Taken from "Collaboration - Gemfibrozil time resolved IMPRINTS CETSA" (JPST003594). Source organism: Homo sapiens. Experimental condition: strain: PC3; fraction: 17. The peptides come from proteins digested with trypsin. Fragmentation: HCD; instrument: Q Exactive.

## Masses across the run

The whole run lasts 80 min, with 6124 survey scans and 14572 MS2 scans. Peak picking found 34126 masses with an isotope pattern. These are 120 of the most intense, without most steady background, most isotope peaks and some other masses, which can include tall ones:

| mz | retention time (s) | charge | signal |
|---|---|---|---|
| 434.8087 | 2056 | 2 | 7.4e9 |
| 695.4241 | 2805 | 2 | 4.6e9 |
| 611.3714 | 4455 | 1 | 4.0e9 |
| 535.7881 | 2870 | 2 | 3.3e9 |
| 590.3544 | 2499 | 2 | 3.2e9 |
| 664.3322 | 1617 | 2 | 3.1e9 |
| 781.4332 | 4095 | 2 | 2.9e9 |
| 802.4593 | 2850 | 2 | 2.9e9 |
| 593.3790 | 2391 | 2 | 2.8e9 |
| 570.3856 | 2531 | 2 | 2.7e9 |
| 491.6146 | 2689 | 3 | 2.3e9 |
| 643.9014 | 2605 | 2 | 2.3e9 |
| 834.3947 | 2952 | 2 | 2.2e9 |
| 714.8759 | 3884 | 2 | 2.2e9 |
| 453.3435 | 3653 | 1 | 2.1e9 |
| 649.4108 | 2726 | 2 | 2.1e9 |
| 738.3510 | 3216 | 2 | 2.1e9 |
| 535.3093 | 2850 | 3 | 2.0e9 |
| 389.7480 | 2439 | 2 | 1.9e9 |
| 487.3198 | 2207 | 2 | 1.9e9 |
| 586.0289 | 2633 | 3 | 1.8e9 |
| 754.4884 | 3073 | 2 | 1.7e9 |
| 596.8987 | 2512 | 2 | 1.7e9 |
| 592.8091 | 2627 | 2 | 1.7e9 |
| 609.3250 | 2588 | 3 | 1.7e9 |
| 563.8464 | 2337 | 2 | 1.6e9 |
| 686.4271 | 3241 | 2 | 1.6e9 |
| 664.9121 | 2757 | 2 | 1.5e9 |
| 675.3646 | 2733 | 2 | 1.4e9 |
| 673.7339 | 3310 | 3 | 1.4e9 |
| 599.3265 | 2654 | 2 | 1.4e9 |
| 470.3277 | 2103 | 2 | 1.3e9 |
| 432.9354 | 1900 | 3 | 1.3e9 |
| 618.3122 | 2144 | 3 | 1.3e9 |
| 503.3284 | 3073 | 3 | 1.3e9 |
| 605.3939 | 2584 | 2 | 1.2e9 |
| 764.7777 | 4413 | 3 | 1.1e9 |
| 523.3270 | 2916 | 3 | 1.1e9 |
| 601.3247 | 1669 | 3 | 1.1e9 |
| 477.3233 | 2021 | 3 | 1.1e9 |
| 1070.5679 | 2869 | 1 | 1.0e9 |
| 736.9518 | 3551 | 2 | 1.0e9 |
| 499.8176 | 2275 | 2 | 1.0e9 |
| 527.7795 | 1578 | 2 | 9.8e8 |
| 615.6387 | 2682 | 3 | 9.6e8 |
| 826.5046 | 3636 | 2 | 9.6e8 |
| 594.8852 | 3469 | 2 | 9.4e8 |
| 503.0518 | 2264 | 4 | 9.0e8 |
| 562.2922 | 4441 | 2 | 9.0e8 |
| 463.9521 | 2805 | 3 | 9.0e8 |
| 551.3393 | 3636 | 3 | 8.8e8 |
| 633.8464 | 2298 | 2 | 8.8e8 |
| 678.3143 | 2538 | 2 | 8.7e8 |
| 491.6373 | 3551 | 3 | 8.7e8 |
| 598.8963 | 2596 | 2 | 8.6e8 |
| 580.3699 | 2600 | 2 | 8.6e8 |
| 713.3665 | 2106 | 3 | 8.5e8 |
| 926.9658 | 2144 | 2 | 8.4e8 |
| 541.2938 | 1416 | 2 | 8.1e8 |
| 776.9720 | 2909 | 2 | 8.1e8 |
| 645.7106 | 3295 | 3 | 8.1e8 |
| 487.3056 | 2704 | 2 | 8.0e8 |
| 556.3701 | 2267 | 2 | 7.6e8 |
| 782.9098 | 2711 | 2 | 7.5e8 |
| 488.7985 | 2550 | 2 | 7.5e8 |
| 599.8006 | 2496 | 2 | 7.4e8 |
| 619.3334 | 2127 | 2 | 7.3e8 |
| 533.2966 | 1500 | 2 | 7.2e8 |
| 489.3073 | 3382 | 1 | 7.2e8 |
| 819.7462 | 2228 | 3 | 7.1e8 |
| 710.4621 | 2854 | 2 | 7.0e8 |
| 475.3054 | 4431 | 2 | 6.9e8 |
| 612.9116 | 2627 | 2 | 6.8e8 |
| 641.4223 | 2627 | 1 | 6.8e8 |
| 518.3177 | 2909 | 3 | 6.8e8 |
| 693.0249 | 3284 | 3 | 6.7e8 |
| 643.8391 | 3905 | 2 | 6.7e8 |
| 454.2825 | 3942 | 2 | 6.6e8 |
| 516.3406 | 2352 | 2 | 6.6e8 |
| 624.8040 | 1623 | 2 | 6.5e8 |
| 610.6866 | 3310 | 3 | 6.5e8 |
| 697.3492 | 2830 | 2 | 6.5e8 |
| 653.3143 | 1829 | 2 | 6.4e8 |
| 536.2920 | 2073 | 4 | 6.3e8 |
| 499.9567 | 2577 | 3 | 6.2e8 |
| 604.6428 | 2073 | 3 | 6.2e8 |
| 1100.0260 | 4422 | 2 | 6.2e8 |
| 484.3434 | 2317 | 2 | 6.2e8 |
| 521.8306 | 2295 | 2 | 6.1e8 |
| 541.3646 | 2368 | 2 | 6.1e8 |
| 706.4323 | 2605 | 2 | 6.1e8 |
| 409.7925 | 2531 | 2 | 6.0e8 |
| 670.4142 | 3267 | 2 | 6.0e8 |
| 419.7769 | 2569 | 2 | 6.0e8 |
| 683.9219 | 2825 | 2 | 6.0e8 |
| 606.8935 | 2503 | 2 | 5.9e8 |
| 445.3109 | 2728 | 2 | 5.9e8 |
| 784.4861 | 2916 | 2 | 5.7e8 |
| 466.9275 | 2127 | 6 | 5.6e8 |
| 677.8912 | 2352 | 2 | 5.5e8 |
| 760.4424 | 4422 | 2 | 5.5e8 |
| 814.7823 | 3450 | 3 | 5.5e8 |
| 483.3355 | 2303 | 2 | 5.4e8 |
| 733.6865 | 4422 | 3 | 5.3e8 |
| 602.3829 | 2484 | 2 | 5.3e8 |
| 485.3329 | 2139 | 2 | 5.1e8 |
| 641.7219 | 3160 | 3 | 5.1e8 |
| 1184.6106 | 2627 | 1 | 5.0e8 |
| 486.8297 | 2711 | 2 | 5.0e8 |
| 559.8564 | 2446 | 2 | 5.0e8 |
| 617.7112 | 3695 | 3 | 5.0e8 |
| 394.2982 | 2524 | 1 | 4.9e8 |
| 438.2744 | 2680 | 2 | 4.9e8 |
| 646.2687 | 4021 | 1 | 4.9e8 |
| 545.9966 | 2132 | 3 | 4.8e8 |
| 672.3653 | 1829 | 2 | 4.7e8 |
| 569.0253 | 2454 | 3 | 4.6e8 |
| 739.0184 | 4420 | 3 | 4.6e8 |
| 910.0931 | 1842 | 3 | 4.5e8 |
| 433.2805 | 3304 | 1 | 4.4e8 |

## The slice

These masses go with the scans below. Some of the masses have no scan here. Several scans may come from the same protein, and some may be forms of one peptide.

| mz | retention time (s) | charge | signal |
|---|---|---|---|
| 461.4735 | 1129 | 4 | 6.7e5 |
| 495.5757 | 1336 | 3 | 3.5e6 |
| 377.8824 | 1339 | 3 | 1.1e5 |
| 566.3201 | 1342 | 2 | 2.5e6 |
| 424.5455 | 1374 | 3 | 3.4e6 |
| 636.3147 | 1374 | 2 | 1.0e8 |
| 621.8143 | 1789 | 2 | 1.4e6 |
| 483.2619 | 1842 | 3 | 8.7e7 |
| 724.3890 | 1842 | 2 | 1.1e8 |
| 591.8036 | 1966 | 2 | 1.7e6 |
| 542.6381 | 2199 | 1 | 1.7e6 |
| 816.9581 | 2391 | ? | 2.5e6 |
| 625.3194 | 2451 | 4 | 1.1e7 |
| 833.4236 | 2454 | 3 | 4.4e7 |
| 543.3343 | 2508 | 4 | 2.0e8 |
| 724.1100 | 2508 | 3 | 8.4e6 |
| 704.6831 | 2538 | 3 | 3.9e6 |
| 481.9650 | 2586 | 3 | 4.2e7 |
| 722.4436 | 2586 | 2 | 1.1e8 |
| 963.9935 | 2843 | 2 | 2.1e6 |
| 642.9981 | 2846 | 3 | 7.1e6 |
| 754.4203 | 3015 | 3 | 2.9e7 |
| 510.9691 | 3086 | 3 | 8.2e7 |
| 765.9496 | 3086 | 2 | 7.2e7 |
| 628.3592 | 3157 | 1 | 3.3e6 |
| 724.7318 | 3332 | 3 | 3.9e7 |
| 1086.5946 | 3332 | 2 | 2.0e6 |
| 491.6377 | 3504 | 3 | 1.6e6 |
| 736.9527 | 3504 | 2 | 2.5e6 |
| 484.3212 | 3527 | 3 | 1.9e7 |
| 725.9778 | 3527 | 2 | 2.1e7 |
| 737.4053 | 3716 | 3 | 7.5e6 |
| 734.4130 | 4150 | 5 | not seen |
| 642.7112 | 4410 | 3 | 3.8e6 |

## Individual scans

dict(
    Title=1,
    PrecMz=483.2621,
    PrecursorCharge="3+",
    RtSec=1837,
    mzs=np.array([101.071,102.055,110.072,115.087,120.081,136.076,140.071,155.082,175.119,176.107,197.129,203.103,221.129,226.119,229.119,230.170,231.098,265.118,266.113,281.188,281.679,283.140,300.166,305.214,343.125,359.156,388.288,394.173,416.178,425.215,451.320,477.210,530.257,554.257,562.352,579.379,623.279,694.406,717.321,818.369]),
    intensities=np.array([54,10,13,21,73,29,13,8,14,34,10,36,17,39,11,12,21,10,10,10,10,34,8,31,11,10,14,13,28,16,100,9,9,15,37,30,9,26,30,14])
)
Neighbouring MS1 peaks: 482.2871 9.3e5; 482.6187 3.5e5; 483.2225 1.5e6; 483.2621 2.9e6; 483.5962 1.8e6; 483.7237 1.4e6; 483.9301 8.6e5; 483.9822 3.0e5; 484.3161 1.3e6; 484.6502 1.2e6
Proposed peptide: TEQGPQIDQK(tmtpro), 99%
Protein: Retinaldehyde dehydrogenase 3 (ALDH1A3, P47895)
Assignments: 101.071: Imm-Q | 102.055: Imm-E | 203.103: a2 | 231.098: b2 | 281.679: y2-NH3++ | 283.140: internal QGP | 305.214: intact tag | 359.156: b3 | 416.178: b4 | 451.320: y1 | 562.352: y2-NH3 | 579.379: y2 | 623.279: b6-H2O | 694.406: y3

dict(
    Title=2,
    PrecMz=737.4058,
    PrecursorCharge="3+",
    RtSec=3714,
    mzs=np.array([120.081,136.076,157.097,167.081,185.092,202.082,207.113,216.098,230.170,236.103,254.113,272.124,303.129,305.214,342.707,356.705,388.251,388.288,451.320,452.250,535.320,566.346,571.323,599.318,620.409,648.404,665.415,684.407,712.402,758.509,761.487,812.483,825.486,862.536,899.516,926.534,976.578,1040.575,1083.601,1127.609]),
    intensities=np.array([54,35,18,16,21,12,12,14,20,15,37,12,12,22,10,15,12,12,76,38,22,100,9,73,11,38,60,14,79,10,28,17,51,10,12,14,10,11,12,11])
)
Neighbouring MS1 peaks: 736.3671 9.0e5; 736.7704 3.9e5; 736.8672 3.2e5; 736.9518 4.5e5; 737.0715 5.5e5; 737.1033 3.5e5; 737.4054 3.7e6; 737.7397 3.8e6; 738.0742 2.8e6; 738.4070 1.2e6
Proposed peptide: (tmtpro)-M(ox)FLITNSPSSFVDK(tmtpro), 99%
Protein: 5'-nucleotidase domain-containing protein 3 (NT5DC3, Q86UY8)
Assignments: 120.081: Imm-F | 157.097: internal SP-CO | 167.081: internal SP-H2O | 185.092: internal SP | 202.082: internal NS | 216.098: internal TN | 254.113: internal SPS-H2O | 272.124: internal SPS | 303.129: internal TNS | 305.214: intact tag | 451.320: y1 | 452.250: b1 | 535.320: b2-CH4SO | 566.346: y2 | 571.323: a2 | 599.318: b2 | 648.404: b3-CH4SO | 665.415: y3 | 684.407: a3 | 712.402: b3 | 761.487: b4-CH4SO | 812.483: y4 | 825.486: b4 | 862.536: b5-CH4SO | 899.516: y5 | 926.534: b5 | 976.578: b6-CH4SO | 1040.575: b6 | 1083.601: y7 | 1127.609: b7

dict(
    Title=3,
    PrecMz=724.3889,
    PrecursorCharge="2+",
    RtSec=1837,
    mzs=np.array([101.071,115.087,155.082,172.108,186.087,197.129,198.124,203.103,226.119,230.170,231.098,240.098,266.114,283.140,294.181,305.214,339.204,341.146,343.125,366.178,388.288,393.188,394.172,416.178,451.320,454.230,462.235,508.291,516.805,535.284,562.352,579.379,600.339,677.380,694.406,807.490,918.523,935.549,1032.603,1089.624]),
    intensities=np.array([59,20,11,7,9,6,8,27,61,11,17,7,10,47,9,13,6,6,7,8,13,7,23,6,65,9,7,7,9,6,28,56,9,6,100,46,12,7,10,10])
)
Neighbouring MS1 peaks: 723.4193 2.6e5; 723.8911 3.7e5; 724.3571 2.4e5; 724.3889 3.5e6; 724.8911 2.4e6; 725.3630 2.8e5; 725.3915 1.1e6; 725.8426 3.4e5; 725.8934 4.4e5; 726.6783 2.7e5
Same neutral mass as scan 1, at another charge and at about the same time. The peaks in common include scan 1's b2, b4, y1, y2 and y3.
Proposed peptide: TEQGPQIDQK(tmtpro), 99%
Protein: Retinaldehyde dehydrogenase 3 (ALDH1A3, P47895)
Assignments: 101.071: Imm-Q | 155.082: internal GP | 186.087: internal QG | 198.124: internal PQ-CO | 203.103: a2 | 226.119: internal PQ | 231.098: b2 | 283.140: internal QGP | 305.214: intact tag | 339.204: internal PQI | 341.146: b3-H2O | 416.178: b4 | 451.320: y1 | 454.230: internal PQID | 508.291: y6-NH3++ | 516.805: y6++ | 562.352: y2-NH3 | 579.379: y2 | 600.339: y8-H2O++ | 677.380: y3-NH3 | 694.406: y3 | 807.490: y4 | 918.523: y5-NH3 | 935.549: y5 | 1032.603: y6 | 1089.624: y7

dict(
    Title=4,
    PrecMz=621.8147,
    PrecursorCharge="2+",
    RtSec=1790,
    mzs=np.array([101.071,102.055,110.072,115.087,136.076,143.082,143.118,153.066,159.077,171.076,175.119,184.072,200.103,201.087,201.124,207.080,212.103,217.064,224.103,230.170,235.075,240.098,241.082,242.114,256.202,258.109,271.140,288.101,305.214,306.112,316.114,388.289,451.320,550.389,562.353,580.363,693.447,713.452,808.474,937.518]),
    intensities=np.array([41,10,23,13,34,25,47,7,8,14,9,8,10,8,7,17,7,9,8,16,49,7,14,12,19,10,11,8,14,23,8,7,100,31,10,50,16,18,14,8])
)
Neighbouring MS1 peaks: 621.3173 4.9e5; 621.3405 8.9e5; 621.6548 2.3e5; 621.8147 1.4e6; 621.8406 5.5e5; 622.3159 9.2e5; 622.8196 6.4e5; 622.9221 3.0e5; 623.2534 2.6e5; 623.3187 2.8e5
Proposed peptide: M(ox)SAEDIEK(tmtpro), 99%
Protein: Malignant T-cell-amplified sequence 1 (MCTS1, Q9ULC4) (or a close relative)
Assignments: 102.055: Imm-E | 159.077: internal SA | 171.076: b2-CH4SO | 201.087: internal AE | 207.080: a2 | 217.064: b2-H2O | 235.075: b2 | 242.114: b3-CH4SO | 288.101: b3-H2O | 305.214: intact tag | 306.112: b3 | 316.114: internal AED | 451.320: y1 | 562.353: y2-H2O | 580.363: y2 | 693.447: y3 | 808.474: y4 | 937.518: y5

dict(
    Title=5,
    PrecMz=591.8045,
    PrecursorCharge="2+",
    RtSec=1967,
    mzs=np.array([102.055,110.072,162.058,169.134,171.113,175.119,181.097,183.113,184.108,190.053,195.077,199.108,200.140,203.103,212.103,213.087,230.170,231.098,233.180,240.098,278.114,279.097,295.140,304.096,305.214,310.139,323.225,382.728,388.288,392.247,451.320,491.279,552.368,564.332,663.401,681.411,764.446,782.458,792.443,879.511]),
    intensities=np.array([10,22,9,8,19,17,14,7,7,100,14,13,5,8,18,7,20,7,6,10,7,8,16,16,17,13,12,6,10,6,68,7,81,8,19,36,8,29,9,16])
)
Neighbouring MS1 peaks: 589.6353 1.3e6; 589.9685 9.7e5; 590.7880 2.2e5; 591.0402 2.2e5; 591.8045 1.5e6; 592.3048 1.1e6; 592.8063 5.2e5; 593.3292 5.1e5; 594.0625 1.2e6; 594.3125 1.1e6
Proposed peptide: (ac)-M(ox)NPTETK(tmtpro), 90%
Protein: Isoform 5 of Calpastatin (CAST, P20810-5) (or a close relative)
Assignments: 102.055: Imm-E | 162.058: a1 | 171.113: internal PT-CO | 181.097: internal PT-H2O | 184.108: internal NP-CO | 190.053: b1 | 199.108: internal PT | 203.103: internal TE-CO | 212.103: internal NP | 213.087: internal TE-H2O | 231.098: internal TE | 240.098: b2-CH4SO | 304.096: b2 | 305.214: intact tag | 382.728: y4-H2O++ | 451.320: y1 | 552.368: y2 | 663.401: y3-H2O | 681.411: y3 | 764.446: y4-H2O | 782.458: y4 | 879.511: y5

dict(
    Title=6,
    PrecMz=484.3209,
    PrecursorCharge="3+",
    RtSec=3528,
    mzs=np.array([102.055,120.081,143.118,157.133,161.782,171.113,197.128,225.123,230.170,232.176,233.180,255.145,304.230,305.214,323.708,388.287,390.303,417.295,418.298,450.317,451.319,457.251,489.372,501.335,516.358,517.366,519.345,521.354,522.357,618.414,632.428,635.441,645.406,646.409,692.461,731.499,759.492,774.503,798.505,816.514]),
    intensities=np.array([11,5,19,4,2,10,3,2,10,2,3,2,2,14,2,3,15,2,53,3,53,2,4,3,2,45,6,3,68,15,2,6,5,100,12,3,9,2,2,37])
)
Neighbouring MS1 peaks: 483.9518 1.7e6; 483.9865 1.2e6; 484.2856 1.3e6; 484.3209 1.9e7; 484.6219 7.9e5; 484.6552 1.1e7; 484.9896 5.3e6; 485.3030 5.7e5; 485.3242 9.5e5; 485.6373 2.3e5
Proposed peptide: (tmtpro)-LVEIGLAK(tmtpro), 99%
Protein: Eukaryotic translation initiation factor 1 (EIF1, P41567)
Assignments: 102.055: Imm-E | 143.118: internal IG-CO | 171.113: internal IG | 305.214: intact tag | 390.303: a1 | 418.298: b1 | 451.319: y1 | 489.372: a2 | 517.366: b2 | 522.357: y2 | 618.414: a3 | 635.441: y3 | 646.409: b3 | 692.461: y4 | 731.499: a4 | 759.492: b4 | 798.505: b5-H2O | 816.514: b5

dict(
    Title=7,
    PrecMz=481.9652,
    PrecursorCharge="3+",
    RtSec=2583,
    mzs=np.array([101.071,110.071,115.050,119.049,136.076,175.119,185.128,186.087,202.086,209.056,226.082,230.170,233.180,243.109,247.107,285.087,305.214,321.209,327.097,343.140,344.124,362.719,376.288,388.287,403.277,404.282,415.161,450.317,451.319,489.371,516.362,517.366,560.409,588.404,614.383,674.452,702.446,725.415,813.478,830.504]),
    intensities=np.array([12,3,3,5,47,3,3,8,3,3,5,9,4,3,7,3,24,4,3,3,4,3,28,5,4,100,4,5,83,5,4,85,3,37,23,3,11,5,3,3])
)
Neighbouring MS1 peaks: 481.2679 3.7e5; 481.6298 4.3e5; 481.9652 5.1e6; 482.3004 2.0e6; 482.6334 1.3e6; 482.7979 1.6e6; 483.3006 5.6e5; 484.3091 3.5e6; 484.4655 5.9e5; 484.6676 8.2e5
Proposed peptide: (tmtpro)-VLANQYK(tmtpro), 99%
Protein: Adenylosuccinate synthetase isozyme 2 (ADSS2, P30520)
Assignments: 101.071: Imm-Q | 136.076: Imm-Y | 185.128: internal LA | 186.087: internal AN | 243.109: internal NQ | 305.214: intact tag | 376.288: a1 | 404.282: b1 | 451.319: y1 | 489.371: a2 | 517.366: b2 | 560.409: a3 | 588.404: b3 | 614.383: y2 | 674.452: a4 | 702.446: b4 | 725.415: y3-NH3 | 813.478: b5-NH3 | 830.504: b5

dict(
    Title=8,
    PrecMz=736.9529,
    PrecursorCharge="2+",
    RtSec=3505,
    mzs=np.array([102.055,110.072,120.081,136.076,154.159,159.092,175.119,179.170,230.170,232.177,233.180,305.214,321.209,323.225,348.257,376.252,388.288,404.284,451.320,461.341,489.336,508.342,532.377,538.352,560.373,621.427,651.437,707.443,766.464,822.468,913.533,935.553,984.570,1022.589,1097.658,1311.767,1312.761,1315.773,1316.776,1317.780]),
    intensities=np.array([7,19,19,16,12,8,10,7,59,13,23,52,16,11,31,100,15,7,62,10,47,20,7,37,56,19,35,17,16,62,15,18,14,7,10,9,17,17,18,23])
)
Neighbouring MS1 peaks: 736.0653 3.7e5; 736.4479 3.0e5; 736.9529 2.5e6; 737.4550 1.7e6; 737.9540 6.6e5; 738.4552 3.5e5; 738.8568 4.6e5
Proposed peptide: (tmtpro)-ALAFDLSK(tmtpro), 99%
Protein: Protein PAXX (PAXX, Q9BUH6)
Assignments: 120.081: Imm-F | 305.214: intact tag | 348.257: a1 | 376.252: b1 | 451.320: y1 | 461.341: a2 | 489.336: b2 | 532.377: a3 | 538.352: y2 | 560.373: b3 | 651.437: y3 | 707.443: b4 | 766.464: y4 | 822.468: b5 | 913.533: y5 | 935.553: b6 | 984.570: y6 | 1022.589: b7 | 1097.658: y7

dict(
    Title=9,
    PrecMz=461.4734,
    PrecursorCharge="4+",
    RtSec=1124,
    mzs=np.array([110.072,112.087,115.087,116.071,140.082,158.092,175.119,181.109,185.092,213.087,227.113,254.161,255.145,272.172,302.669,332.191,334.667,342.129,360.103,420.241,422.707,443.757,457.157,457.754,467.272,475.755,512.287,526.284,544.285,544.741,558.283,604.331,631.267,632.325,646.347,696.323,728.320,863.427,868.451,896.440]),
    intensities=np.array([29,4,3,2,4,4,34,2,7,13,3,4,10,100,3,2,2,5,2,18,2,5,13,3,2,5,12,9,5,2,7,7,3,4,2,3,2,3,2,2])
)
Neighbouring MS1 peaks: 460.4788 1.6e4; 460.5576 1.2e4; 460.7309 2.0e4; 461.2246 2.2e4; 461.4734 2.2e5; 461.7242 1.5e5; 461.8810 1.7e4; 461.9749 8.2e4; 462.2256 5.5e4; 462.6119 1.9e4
Proposed peptide: (tmtpro)-DSRPM(ox)AHPDEDPR, 99%
Protein: BRISC complex subunit Abraxas 2 (ABRAXAS2, Q15018)
Assignments: 110.072: Imm-H | 112.087: Imm-R-NH3 | 158.092: y1-NH3 | 175.119: y1 | 185.092: internal PD-CO | 213.087: internal PD | 254.161: y2-H2O | 255.145: y2-NH3 | 272.172: y2 | 332.191: b3++ | 342.129: internal PDE | 360.103: internal DED | 420.241: b1 | 457.157: internal PDED | 558.283: b7++ | 631.267: y5 | 646.347: b3-NH3 | 728.320: y6

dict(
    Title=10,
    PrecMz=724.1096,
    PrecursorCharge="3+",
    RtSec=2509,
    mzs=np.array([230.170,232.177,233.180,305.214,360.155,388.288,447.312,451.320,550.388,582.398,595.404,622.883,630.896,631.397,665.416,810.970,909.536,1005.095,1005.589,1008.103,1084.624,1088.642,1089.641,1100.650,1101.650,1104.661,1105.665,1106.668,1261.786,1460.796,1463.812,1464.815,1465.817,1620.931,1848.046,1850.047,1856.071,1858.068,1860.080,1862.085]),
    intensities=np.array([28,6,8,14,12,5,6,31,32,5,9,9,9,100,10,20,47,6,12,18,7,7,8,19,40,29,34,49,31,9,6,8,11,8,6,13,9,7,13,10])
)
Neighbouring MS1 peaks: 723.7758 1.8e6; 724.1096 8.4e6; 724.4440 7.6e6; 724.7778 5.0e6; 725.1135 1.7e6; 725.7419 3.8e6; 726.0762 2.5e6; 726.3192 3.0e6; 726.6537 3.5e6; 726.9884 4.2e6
Proposed peptide: (tmtpro)-K(tmtpro)RPVGDPFDVK(tmtpro), 99%
Protein: Retinaldehyde dehydrogenase 3 (ALDH1A3, P47895)
Assignments: 305.214: intact tag | 360.155: internal DPF | 447.312: b2++ | 451.320: y1 | 550.388: y2 | 622.883: b6-NH3++ | 631.397: b6++ | 665.416: y3 | 810.970: b9++ | 909.536: y5 | 1261.786: b6 | 1620.931: b9

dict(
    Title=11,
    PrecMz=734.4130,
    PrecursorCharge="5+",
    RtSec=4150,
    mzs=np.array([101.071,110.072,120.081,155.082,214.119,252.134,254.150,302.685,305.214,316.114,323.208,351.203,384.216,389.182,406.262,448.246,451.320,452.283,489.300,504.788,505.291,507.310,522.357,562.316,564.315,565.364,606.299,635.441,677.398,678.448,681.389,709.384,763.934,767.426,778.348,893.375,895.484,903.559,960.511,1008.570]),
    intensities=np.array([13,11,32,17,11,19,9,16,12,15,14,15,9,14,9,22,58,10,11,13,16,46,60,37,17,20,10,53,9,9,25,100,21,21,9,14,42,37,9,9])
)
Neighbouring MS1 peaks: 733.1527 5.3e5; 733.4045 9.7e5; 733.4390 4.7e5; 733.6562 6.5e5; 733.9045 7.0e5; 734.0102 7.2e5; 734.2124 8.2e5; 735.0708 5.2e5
Proposed peptide: (tmtpro)-EAGFPPGVVNIVPGFGPTVGAAISSHPQINK(tmtpro) with an M+2 precursor, 90%
Protein: Retinaldehyde dehydrogenase 3 (ALDH1A3, P47895)
Assignments: 101.071: Imm-Q | 110.072: Imm-H | 120.081: Imm-F | 155.082: internal PG | 214.119: internal VN | 252.134: internal PPG | 254.150: internal PGV | 305.214: intact tag | 351.203: internal PPGV | 406.262: a1 | 451.320: y1 | 452.283: y5++ | 505.291: b2 | 562.316: b3 | 564.315: internal PPGVVN | 565.364: y2 | 678.448: y3 | 681.389: a4 | 709.384: b4 | 763.934: y12++ | 903.559: y5 | 960.511: b7

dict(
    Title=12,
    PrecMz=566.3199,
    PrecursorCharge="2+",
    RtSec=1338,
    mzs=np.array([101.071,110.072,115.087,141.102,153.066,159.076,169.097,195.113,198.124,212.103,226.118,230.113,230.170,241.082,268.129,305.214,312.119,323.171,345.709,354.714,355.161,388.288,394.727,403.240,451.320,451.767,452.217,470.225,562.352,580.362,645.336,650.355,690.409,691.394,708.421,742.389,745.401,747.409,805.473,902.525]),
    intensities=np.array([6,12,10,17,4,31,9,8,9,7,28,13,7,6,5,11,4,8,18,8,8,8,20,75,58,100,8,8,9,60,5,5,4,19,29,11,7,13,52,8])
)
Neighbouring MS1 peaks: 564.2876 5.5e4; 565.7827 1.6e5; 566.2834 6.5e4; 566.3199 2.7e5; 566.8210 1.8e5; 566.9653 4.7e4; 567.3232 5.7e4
Proposed peptide: SAAPPQEK(tmtpro), 99%
Protein: Isoform 5 of Calpastatin (CAST, P20810-5) (or a close relative)
Assignments: 101.071: Imm-Q | 141.102: internal AP-CO | 159.076: b2 | 169.097: internal AP | 195.113: internal PP | 198.124: internal PQ-CO | 212.103: b3-H2O | 226.118: internal PQ | 230.113: b3 | 305.214: intact tag | 323.171: internal PPQ | 355.161: internal PQE | 394.727: y4-NH3++ | 403.240: y4++ | 451.320: y1 | 451.767: y5++ | 452.217: internal PPQE | 562.352: y2-H2O | 580.362: y2 | 690.409: y3-H2O | 691.394: y3-NH3 | 708.421: y3 | 805.473: y4 | 902.525: y5

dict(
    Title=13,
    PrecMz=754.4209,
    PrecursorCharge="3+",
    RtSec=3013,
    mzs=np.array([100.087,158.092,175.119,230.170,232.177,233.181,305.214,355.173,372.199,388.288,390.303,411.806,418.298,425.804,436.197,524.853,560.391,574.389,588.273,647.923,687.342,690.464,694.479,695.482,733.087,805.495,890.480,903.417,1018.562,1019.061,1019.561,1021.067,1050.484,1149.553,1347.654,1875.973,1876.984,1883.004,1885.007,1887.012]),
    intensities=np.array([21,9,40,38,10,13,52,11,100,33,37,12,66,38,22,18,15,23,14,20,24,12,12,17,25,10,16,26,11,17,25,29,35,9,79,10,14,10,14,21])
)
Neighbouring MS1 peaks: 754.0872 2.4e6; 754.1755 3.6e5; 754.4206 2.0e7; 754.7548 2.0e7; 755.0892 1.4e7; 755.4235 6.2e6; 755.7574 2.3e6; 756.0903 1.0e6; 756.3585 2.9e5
Proposed peptide: (tmtpro)-IK(tmtpro)PTVFSEVTDNM(ox)R, 99%
Protein: Retinaldehyde dehydrogenase 3 (ALDH1A3, P47895)
Assignments: 158.092: y1-NH3 | 175.119: y1 | 305.214: intact tag | 372.199: y3-CH4SO | 390.303: a1 | 418.298: b1 | 425.804: b2++ | 436.197: y3 | 524.853: b4++ | 574.389: b5++ | 588.273: y5-CH4SO | 647.923: b6++ | 687.342: y6-CH4SO | 733.087: precursor-CH4SO+++ | 805.495: b9++ | 903.417: y8-CH4SO | 1050.484: y9-CH4SO | 1149.553: y10-CH4SO | 1347.654: y12-CH4SO

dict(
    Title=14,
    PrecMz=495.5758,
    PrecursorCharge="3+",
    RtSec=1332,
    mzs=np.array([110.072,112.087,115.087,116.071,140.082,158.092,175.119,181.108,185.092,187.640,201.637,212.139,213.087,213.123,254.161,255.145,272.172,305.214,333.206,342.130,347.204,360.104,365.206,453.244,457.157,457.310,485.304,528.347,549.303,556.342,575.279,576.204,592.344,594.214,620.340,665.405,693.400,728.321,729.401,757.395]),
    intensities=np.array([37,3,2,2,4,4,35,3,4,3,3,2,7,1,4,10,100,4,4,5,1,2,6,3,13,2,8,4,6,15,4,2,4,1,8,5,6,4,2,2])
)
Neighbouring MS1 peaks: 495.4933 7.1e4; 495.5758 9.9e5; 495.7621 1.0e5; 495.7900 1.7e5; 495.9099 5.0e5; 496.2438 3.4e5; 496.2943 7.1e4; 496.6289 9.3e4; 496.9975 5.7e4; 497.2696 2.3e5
Relative to scan 9, the neutral mass is about 358.16 Da lighter. Shared peaks include that scan's y1, y2 and y6.
Proposed peptide: (tmtpro)-PM(ox)AHPDEDPR, 98%
Protein: BRISC complex subunit Abraxas 2 (ABRAXAS2, Q15018)
Assignments: 110.072: Imm-H | 112.087: Imm-R-NH3 | 158.092: y1-NH3 | 175.119: y1 | 185.092: internal PD-CO | 213.087: internal PD | 254.161: y2-H2O | 255.145: y2-NH3 | 272.172: y2 | 305.214: intact tag | 342.130: internal PDE | 360.104: internal DED | 457.157: internal PDED | 485.304: b2-CH4SO | 549.303: b2 | 556.342: b3-CH4SO | 592.344: a3 | 620.340: b3 | 693.400: b4-CH4SO | 728.321: y6 | 729.401: a4 | 757.395: b4

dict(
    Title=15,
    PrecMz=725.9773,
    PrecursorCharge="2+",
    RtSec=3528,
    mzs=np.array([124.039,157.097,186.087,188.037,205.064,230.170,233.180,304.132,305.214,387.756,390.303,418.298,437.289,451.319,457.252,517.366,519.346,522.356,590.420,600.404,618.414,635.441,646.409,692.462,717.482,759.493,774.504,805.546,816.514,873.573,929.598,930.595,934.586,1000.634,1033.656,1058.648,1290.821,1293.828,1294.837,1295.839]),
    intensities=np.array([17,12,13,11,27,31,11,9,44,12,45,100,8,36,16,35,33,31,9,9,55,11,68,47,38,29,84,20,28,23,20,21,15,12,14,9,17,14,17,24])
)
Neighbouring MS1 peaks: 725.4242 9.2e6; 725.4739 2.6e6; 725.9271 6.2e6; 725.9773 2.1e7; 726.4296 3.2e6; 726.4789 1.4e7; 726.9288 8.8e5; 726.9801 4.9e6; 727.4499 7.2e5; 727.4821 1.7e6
Same neutral mass as scan 6, at another charge and at about the same time. The peaks in common include that scan's b2, b3, b4, b5, y1, y2, y3 and y4.
Proposed peptide: (tmtpro)-LVEIGLAK(tmtpro), 99%
Protein: Eukaryotic translation initiation factor 1 (EIF1, P41567)
Assignments: 305.214: intact tag | 390.303: a1 | 418.298: b1 | 451.319: y1 | 517.366: b2 | 522.356: y2 | 618.414: a3 | 635.441: y3 | 646.409: b3 | 692.462: y4 | 759.493: b4 | 805.546: y5 | 816.514: b5 | 929.598: b6 | 930.595: b6 13C | 934.586: y6 | 1000.634: b7 | 1033.656: y7

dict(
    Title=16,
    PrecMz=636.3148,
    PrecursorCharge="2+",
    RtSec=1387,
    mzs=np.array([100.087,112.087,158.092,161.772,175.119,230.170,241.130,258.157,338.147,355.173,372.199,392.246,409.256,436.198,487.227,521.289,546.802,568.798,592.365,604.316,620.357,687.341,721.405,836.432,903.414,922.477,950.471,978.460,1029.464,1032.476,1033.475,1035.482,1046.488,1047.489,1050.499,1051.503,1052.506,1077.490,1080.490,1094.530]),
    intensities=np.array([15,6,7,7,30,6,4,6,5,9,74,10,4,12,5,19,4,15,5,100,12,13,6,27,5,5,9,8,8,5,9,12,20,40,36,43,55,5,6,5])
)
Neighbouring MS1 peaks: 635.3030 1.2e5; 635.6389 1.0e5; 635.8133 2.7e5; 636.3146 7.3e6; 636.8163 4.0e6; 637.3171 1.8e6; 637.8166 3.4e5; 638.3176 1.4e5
Proposed peptide: (tmtpro)-SEVTDNM(ox)R, 99%
Protein: Retinaldehyde dehydrogenase 3 (ALDH1A3, P47895)
Assignments: 112.087: Imm-R-NH3 | 158.092: y1-NH3 | 175.119: y1 | 258.157: y2-CH4SO | 372.199: y3-CH4SO | 392.246: b1 | 436.198: y3 | 487.227: y4-CH4SO | 521.289: b2 | 592.365: a3 | 604.316: precursor-CH4SO++ | 620.357: b3 | 687.341: y6-CH4SO | 721.405: b4 | 836.432: b5 | 922.477: a6 | 950.471: b6 | 1080.490: b7-NH3

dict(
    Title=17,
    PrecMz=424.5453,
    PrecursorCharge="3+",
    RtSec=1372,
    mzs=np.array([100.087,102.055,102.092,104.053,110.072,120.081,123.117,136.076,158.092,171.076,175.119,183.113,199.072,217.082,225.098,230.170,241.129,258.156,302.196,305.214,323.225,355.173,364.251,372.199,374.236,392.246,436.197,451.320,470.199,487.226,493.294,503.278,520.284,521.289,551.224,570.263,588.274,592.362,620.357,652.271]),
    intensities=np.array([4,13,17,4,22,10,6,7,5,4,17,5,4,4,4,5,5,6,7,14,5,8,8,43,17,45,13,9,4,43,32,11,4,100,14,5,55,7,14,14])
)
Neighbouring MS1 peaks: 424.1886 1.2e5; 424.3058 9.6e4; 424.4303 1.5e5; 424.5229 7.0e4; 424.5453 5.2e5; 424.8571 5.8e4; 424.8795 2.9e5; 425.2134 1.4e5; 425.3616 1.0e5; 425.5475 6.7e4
Same neutral mass as scan 16, at another charge and at about the same time. The peaks in common include that scan's b1, b2, b3, y1 and y3.
Proposed peptide: (tmtpro)-SEVTDNM(ox)R, 99%
Protein: Retinaldehyde dehydrogenase 3 (ALDH1A3, P47895)
Assignments: 102.055: Imm-E | 104.053: Imm-M | 158.092: y1-NH3 | 175.119: y1 | 199.072: internal TD-H2O | 217.082: internal TD | 258.156: y2-CH4SO | 305.214: intact tag | 364.251: a1 | 372.199: y3-CH4SO | 392.246: b1 | 436.197: y3 | 487.226: y4-CH4SO | 493.294: a2 | 503.278: b2-H2O | 521.289: b2 | 551.224: y4 | 588.274: y5-CH4SO | 592.362: a3 | 620.357: b3 | 652.271: y5

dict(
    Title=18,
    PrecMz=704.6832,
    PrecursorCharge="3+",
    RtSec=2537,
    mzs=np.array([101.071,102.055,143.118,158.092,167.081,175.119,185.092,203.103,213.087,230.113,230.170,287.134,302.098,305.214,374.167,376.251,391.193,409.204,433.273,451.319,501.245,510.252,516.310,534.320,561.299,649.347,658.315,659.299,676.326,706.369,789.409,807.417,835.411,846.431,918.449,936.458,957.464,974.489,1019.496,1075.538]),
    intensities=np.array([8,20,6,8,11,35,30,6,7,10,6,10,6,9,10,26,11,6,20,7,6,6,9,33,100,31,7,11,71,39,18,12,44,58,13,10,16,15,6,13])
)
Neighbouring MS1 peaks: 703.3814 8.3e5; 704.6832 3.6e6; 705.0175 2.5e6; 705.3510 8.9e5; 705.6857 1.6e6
Proposed peptide: (tmtpro)-AGTDGETTTQGLDGLSER, 99%
Protein: Fructose-bisphosphate aldolase C (ALDOC, P09972)
Assignments: 101.071: Imm-Q | 102.055: Imm-E | 158.092: y1-NH3 | 175.119: y1 | 185.092: internal TT-H2O | 203.103: internal TT | 230.113: internal TQ | 287.134: y2-NH3 | 302.098: internal DGE | 305.214: intact tag | 374.167: y3-NH3 | 376.251: b1 | 391.193: y3 | 433.273: b2 | 516.310: b3-H2O | 534.320: b3 | 561.299: y5 | 649.347: b4 | 658.315: y6-H2O | 659.299: y6-NH3 | 676.326: y6 | 706.369: b5 | 789.409: y7 | 807.417: a6 | 835.411: b6 | 846.431: y8 | 918.449: b7-H2O | 936.458: b7 | 957.464: y9-NH3 | 974.489: y9 | 1019.496: b8-H2O | 1075.538: y10

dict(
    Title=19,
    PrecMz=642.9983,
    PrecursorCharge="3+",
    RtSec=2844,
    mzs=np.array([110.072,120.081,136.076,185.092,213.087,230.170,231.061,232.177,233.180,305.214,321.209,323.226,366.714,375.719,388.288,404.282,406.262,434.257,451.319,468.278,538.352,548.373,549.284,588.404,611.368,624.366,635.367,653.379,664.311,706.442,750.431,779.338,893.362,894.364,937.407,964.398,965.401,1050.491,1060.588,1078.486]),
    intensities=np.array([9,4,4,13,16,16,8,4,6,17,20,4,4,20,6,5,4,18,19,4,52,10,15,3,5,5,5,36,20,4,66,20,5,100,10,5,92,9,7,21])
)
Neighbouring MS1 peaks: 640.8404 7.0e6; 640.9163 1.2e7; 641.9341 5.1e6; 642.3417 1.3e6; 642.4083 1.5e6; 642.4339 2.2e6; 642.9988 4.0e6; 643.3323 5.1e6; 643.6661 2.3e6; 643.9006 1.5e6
Proposed peptide: (tmtpro)-EDDDDALVPDSK(tmtpro), 99%
Protein: Transport and Golgi organization protein 1 homolog (MIA3, Q5JRA6)
Assignments: 185.092: internal PD-CO | 213.087: internal PD | 231.061: internal DD | 305.214: intact tag | 366.714: y4-H2O++ | 375.719: y4++ | 406.262: a1 | 434.257: b1 | 451.319: y1 | 538.352: y2 | 549.284: b2 | 635.367: y3-H2O | 653.379: y3 | 664.311: b3 | 750.431: y4 | 779.338: b4 | 894.364: b5 | 937.407: a6 | 965.401: b6 | 1050.491: a7 | 1078.486: b7

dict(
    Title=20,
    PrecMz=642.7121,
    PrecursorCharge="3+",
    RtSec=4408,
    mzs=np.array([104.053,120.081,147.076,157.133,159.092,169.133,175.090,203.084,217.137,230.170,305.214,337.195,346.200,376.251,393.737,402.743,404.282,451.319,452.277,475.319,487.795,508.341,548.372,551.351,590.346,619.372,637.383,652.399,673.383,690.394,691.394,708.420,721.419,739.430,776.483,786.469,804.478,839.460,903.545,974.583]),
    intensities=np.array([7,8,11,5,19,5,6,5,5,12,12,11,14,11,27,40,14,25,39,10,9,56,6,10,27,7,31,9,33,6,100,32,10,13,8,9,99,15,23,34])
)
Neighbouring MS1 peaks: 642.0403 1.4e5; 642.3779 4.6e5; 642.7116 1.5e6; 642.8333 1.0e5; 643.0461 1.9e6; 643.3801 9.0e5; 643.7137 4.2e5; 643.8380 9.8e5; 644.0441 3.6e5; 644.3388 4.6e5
Proposed peptide: (tmtpro)-AVDTIVAIMAEGK(tmtpro), 99%
Protein: Malignant T-cell-amplified sequence 1 (MCTS1, Q9ULC4)
Assignments: 104.053: Imm-M | 175.090: internal MA-CO | 203.084: internal MA | 305.214: intact tag | 346.200: y4-NH3++ | 376.251: b1 | 451.319: y1 | 475.319: b2 | 508.341: y2 | 590.346: b3 | 619.372: y3-H2O | 637.383: y3 | 673.383: b4-H2O | 691.394: b4 | 708.420: y4 | 776.483: a5 | 786.469: b5-H2O | 804.478: b5 | 839.460: y5 | 903.545: b6 | 974.583: b7

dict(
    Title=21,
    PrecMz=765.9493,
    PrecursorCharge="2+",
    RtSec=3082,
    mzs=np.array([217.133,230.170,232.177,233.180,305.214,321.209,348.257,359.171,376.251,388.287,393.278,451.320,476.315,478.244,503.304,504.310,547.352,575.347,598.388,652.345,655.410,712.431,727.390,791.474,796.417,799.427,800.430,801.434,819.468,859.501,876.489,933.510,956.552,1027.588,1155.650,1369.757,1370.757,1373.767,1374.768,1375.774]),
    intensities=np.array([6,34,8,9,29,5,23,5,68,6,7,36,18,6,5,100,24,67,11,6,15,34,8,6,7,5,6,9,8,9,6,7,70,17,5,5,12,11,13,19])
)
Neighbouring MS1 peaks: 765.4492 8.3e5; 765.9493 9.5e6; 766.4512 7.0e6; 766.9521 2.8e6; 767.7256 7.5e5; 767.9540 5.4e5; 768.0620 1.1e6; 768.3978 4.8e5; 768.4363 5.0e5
Proposed peptide: (tmtpro)-AQAPFGGFK(tmtpro), 99%
Protein: Retinaldehyde dehydrogenase 3 (ALDH1A3, P47895)
Assignments: 305.214: intact tag | 348.257: a1 | 359.171: internal PFGG | 376.251: b1 | 451.320: y1 | 476.315: a2 | 504.310: b2 | 547.352: a3 | 575.347: b3 | 598.388: y2 | 655.410: y3 | 712.431: y4 | 791.474: a5 | 819.468: b5 | 859.501: y5 | 876.489: b6 | 933.510: b7 | 956.552: y6 | 1027.588: y7 | 1155.650: y8

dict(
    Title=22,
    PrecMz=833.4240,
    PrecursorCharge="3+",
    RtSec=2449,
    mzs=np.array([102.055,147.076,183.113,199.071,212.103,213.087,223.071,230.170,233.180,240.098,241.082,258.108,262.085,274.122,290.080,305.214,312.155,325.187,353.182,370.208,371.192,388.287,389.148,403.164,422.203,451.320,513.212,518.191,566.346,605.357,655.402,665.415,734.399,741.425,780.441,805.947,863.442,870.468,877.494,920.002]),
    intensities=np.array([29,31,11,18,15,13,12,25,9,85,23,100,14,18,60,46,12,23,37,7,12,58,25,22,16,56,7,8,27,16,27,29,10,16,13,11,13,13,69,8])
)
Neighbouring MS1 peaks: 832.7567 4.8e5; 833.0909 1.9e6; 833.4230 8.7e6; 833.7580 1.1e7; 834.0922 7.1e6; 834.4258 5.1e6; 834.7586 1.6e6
Proposed peptide: EQIC(cam)EVEEGDK(tmtpro)PDVDK(tmtpro), 99%
Protein: Retinaldehyde dehydrogenase 3 (ALDH1A3, P47895)
Assignments: 102.055: a1 | 213.087: internal PD | 240.098: b2-H2O | 241.082: b2-NH3 | 258.108: b2 | 262.085: internal C(cam)E-CO | 274.122: internal IC(cam) | 290.080: internal C(cam)E | 305.214: intact tag | 312.155: internal PDV | 353.182: b3-H2O | 371.192: b3 | 389.148: internal C(cam)EV | 403.164: internal IC(cam)E | 451.320: y1 | 513.212: b4-H2O | 518.191: internal C(cam)EVE | 566.346: y2 | 605.357: internal GDK(tmtpro) | 655.402: y6++ | 665.415: y3 | 734.399: internal EGDK(tmtpro) | 741.425: y8++ | 780.441: y4 | 805.947: y9++ | 870.468: y10++ | 877.494: y5 | 920.002: y11++

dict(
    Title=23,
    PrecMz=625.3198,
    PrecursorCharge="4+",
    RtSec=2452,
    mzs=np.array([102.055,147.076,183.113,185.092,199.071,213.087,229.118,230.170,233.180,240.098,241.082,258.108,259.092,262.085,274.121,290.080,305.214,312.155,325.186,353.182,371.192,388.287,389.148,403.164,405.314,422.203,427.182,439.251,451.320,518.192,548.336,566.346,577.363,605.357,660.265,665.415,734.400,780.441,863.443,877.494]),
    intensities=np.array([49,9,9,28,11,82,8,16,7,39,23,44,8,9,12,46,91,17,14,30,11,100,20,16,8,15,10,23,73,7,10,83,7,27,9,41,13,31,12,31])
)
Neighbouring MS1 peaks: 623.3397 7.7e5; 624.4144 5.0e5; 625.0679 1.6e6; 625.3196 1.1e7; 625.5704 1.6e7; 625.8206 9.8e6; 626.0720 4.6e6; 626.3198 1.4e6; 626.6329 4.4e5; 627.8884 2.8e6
Same neutral mass as scan 22, at another charge and at about the same time. The peaks in common include that scan's b2, b3, y1, y2, y3, y4 and y5.
Proposed peptide: EQIC(cam)EVEEGDK(tmtpro)PDVDK(tmtpro), 99%
Protein: Retinaldehyde dehydrogenase 3 (ALDH1A3, P47895)
Assignments: 102.055: a1 | 185.092: internal PD-CO | 213.087: internal PD | 229.118: internal EV | 240.098: b2-H2O | 241.082: b2-NH3 | 258.108: b2 | 259.092: internal EE | 262.085: internal C(cam)E-CO | 274.121: internal IC(cam) | 290.080: internal C(cam)E | 305.214: intact tag | 312.155: internal PDV | 353.182: b3-H2O | 371.192: b3 | 389.148: internal C(cam)EV | 403.164: internal IC(cam)E | 427.182: internal PDVD | 439.251: y5++ | 451.320: y1 | 518.192: internal C(cam)EVE | 548.336: y2-H2O | 566.346: y2 | 605.357: internal GDK(tmtpro) | 660.265: b5 | 665.415: y3 | 734.400: internal EGDK(tmtpro) | 780.441: y4 | 877.494: y5

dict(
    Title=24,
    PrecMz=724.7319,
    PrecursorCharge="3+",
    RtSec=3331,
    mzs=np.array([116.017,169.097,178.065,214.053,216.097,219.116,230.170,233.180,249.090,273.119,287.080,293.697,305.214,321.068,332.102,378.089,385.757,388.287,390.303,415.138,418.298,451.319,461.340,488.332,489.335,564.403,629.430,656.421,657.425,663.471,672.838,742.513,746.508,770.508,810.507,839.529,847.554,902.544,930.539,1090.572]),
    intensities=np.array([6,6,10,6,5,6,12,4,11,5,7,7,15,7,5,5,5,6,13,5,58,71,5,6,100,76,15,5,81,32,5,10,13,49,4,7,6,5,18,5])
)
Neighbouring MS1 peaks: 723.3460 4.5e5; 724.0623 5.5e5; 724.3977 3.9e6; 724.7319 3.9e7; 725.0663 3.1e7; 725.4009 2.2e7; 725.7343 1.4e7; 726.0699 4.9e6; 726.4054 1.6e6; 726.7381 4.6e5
Proposed peptide: (tmtpro)-LAPALC(cam)C(cam)GNTM(ox)VLK(tmtpro), 99%
Protein: Retinaldehyde dehydrogenase 3 (ALDH1A3, P47895)
Assignments: 169.097: internal AP | 216.097: internal NT | 249.090: internal TM(ox) | 273.119: internal GNT | 305.214: intact tag | 321.068: internal C(cam)C(cam) | 332.102: internal C(cam)GN | 378.089: internal C(cam)C(cam)G | 390.303: a1 | 418.298: b1 | 451.319: y1 | 461.340: a2 | 489.335: b2 | 564.403: y2 | 629.430: a4 | 657.425: b4 | 663.471: y3 | 742.513: a5 | 746.508: y4-CH4SO | 770.508: b5 | 810.507: y4 | 847.554: y5-CH4SO | 902.544: a6 | 930.539: b6 | 1090.572: b7

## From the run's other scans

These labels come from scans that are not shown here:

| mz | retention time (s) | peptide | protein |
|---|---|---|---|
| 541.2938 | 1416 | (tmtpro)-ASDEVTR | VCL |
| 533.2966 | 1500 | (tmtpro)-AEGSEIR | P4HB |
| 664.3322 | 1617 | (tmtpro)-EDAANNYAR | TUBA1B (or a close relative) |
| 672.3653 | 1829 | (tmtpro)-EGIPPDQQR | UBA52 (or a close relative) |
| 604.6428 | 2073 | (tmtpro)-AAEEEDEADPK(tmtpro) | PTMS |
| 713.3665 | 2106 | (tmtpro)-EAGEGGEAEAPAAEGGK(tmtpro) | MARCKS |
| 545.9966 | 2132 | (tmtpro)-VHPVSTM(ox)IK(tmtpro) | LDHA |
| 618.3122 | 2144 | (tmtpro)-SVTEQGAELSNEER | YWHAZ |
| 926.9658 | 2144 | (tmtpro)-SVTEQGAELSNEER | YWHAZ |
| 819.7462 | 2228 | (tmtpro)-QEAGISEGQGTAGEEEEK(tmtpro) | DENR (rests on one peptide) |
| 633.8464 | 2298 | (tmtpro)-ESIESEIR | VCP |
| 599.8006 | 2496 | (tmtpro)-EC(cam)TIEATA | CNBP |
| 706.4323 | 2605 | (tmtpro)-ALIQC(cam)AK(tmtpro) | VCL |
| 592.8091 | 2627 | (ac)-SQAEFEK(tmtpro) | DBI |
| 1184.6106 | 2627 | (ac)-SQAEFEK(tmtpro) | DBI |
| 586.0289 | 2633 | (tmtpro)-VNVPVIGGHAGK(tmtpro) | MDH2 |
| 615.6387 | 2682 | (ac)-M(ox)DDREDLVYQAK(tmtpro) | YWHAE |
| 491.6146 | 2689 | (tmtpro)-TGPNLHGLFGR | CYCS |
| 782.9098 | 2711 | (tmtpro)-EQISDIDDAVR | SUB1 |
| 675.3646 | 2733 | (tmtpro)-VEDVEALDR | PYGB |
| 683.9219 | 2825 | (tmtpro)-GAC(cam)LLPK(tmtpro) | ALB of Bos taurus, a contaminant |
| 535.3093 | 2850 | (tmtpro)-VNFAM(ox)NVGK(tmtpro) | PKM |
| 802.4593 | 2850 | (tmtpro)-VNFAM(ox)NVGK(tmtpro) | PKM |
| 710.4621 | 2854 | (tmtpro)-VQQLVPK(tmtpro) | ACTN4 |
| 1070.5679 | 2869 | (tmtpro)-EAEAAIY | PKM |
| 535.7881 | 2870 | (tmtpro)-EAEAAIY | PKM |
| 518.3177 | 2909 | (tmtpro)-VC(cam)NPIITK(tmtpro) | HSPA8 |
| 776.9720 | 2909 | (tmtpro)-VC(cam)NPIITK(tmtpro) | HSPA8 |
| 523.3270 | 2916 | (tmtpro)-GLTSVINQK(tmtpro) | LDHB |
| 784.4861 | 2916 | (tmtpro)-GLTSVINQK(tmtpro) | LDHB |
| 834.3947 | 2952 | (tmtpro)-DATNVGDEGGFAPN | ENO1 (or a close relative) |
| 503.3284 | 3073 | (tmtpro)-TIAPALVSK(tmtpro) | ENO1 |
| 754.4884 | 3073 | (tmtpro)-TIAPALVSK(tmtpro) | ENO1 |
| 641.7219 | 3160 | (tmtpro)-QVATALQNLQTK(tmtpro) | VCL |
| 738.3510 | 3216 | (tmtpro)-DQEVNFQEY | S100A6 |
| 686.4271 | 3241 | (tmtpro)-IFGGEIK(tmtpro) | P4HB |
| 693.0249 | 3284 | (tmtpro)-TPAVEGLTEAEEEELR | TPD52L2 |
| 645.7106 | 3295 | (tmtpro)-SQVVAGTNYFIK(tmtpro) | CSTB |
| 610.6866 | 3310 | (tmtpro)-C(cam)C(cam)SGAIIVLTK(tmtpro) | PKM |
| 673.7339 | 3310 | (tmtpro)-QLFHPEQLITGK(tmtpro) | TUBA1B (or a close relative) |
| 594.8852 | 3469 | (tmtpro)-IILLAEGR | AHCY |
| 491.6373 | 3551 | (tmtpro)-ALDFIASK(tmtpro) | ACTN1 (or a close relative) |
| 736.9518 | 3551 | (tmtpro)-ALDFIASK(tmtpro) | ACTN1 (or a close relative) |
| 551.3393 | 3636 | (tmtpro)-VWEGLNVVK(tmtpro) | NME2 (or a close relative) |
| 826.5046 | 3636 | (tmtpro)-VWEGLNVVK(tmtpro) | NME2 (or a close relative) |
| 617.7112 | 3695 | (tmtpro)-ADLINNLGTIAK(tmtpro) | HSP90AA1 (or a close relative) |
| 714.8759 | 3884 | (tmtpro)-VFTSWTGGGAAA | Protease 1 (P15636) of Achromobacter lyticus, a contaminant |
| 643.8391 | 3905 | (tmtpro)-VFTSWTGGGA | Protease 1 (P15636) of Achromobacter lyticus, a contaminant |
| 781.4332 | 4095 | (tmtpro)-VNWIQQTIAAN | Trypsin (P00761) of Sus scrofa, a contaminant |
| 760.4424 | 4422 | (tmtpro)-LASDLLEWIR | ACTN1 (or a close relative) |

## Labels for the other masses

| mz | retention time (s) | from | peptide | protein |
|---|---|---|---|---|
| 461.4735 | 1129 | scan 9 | (tmtpro)-DSRPM(ox)AHPDEDPR | ABRAXAS2 |
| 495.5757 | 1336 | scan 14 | (tmtpro)-PM(ox)AHPDEDPR | ABRAXAS2 |
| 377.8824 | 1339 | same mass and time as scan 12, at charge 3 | SAAPPQEK(tmtpro) | CAST (or a close relative) |
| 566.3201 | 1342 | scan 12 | SAAPPQEK(tmtpro) | CAST (or a close relative) |
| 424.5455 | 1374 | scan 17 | (tmtpro)-SEVTDNM(ox)R | ALDH1A3 |
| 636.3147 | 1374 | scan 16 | (tmtpro)-SEVTDNM(ox)R | ALDH1A3 |
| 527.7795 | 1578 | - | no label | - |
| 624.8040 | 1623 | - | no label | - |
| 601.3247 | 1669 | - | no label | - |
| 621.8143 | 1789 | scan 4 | M(ox)SAEDIEK(tmtpro) | MCTS1 (or a close relative) |
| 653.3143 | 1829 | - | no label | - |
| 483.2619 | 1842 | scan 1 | TEQGPQIDQK(tmtpro) | ALDH1A3 |
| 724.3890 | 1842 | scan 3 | TEQGPQIDQK(tmtpro) | ALDH1A3 |
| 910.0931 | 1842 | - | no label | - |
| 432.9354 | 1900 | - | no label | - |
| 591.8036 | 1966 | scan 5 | (ac)-M(ox)NPTETK(tmtpro) | CAST (or a close relative) |
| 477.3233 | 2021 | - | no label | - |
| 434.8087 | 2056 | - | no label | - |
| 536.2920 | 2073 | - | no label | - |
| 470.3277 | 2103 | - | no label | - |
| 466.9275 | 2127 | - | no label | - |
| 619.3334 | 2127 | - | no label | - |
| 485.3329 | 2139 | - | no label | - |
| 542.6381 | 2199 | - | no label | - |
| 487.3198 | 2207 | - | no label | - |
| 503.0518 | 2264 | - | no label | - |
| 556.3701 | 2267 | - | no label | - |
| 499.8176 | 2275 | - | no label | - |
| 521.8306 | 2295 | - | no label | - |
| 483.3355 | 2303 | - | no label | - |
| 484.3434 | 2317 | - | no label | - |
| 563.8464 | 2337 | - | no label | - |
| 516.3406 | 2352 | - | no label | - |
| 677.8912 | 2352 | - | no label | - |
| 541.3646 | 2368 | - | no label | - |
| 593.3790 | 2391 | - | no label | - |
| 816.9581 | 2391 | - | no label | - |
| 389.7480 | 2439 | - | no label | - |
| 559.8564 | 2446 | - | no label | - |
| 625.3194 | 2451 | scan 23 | EQIC(cam)EVEEGDK(tmtpro)PDVDK(tmtpro) | ALDH1A3 |
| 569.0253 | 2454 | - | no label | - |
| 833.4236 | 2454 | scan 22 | EQIC(cam)EVEEGDK(tmtpro)PDVDK(tmtpro) | ALDH1A3 |
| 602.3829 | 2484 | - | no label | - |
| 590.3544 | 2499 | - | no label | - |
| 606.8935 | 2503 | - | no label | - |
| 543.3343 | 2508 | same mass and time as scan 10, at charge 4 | (tmtpro)-K(tmtpro)RPVGDPFDVK(tmtpro) | ALDH1A3 |
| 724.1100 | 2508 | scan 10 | (tmtpro)-K(tmtpro)RPVGDPFDVK(tmtpro) | ALDH1A3 |
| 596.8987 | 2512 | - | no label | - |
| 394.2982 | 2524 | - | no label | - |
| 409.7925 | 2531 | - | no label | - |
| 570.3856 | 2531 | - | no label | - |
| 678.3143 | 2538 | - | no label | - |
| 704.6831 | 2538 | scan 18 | (tmtpro)-AGTDGETTTQGLDGLSER | ALDOC |
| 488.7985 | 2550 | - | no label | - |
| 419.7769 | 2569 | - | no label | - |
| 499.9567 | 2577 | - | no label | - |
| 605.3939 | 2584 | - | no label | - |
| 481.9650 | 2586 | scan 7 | (tmtpro)-VLANQYK(tmtpro) | ADSS2 |
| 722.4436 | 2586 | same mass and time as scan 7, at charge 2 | (tmtpro)-VLANQYK(tmtpro) | ADSS2 |
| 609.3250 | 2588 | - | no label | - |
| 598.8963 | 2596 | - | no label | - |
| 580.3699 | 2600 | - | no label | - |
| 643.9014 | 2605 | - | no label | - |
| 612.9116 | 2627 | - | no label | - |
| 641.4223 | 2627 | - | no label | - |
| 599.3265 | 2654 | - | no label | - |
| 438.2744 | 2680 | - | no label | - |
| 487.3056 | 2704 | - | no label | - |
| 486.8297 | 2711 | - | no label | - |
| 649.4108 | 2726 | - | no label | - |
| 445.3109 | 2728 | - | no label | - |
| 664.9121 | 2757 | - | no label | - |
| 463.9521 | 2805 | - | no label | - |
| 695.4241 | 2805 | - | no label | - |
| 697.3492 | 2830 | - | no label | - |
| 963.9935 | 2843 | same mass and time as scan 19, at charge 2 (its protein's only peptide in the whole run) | (tmtpro)-EDDDDALVPDSK(tmtpro) | MIA3 (rests on one peptide) |
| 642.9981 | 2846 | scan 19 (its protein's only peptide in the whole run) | (tmtpro)-EDDDDALVPDSK(tmtpro) | MIA3 (rests on one peptide) |
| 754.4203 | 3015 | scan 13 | (tmtpro)-IK(tmtpro)PTVFSEVTDNM(ox)R | ALDH1A3 |
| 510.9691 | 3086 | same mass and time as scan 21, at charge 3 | (tmtpro)-AQAPFGGFK(tmtpro) | ALDH1A3 |
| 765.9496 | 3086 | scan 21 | (tmtpro)-AQAPFGGFK(tmtpro) | ALDH1A3 |
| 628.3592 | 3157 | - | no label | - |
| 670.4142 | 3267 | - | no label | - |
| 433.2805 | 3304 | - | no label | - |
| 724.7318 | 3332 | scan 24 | (tmtpro)-LAPALC(cam)C(cam)GNTM(ox)VLK(tmtpro) | ALDH1A3 |
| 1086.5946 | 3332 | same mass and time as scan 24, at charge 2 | (tmtpro)-LAPALC(cam)C(cam)GNTM(ox)VLK(tmtpro) | ALDH1A3 |
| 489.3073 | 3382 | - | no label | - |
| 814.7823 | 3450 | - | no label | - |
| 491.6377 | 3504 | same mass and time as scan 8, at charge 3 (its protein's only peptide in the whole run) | (tmtpro)-ALAFDLSK(tmtpro) | PAXX (rests on one peptide) |
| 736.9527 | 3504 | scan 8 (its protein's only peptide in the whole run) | (tmtpro)-ALAFDLSK(tmtpro) | PAXX (rests on one peptide) |
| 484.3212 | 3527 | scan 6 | (tmtpro)-LVEIGLAK(tmtpro) | EIF1 |
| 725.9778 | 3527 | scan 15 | (tmtpro)-LVEIGLAK(tmtpro) | EIF1 |
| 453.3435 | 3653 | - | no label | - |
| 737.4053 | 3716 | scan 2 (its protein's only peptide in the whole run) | (tmtpro)-M(ox)FLITNSPSSFVDK(tmtpro) | NT5DC3 (rests on one peptide) |
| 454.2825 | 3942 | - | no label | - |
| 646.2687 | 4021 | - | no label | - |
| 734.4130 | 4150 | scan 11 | (tmtpro)-EAGFPPGVVNIVPGFGPTVGAAISSHPQINK(tmtpro) with an M+2 precursor | ALDH1A3 |
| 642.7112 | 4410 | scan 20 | (tmtpro)-AVDTIVAIMAEGK(tmtpro) | MCTS1 |
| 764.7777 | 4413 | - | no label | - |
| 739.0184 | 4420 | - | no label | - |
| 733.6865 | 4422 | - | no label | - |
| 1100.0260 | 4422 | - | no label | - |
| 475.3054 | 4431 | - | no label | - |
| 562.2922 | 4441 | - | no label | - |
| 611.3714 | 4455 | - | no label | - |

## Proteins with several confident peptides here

- Scans 1, 3, 10, 11, 13, 16, 17, 21, 22, 23 and 24: 8 peptides of Retinaldehyde dehydrogenase 3 (ALDH1A3, P47895). These scans cover residues 58-73, 191-204, 222-252, 340-360, 393-406 and 473-481 of its 512 residues.
- Scans 4 and 20: 2 peptides of Malignant T-cell-amplified sequence 1 (MCTS1, Q9ULC4). These scans cover residues 127-139 and 150-157 of its 181 residues. 1 of the peptides could also come from a close relative.
- Scans 5 and 12: 2 peptides of Isoform 5 of Calpastatin (CAST, P20810-5). These scans cover residues 84-90 and 318-325 of its 756 residues. Each could also come from a close relative.
- Scans 9 and 14: 2 peptides of BRISC complex subunit Abraxas 2 (ABRAXAS2, Q15018). These scans cover residues 396-408 of its 415 residues.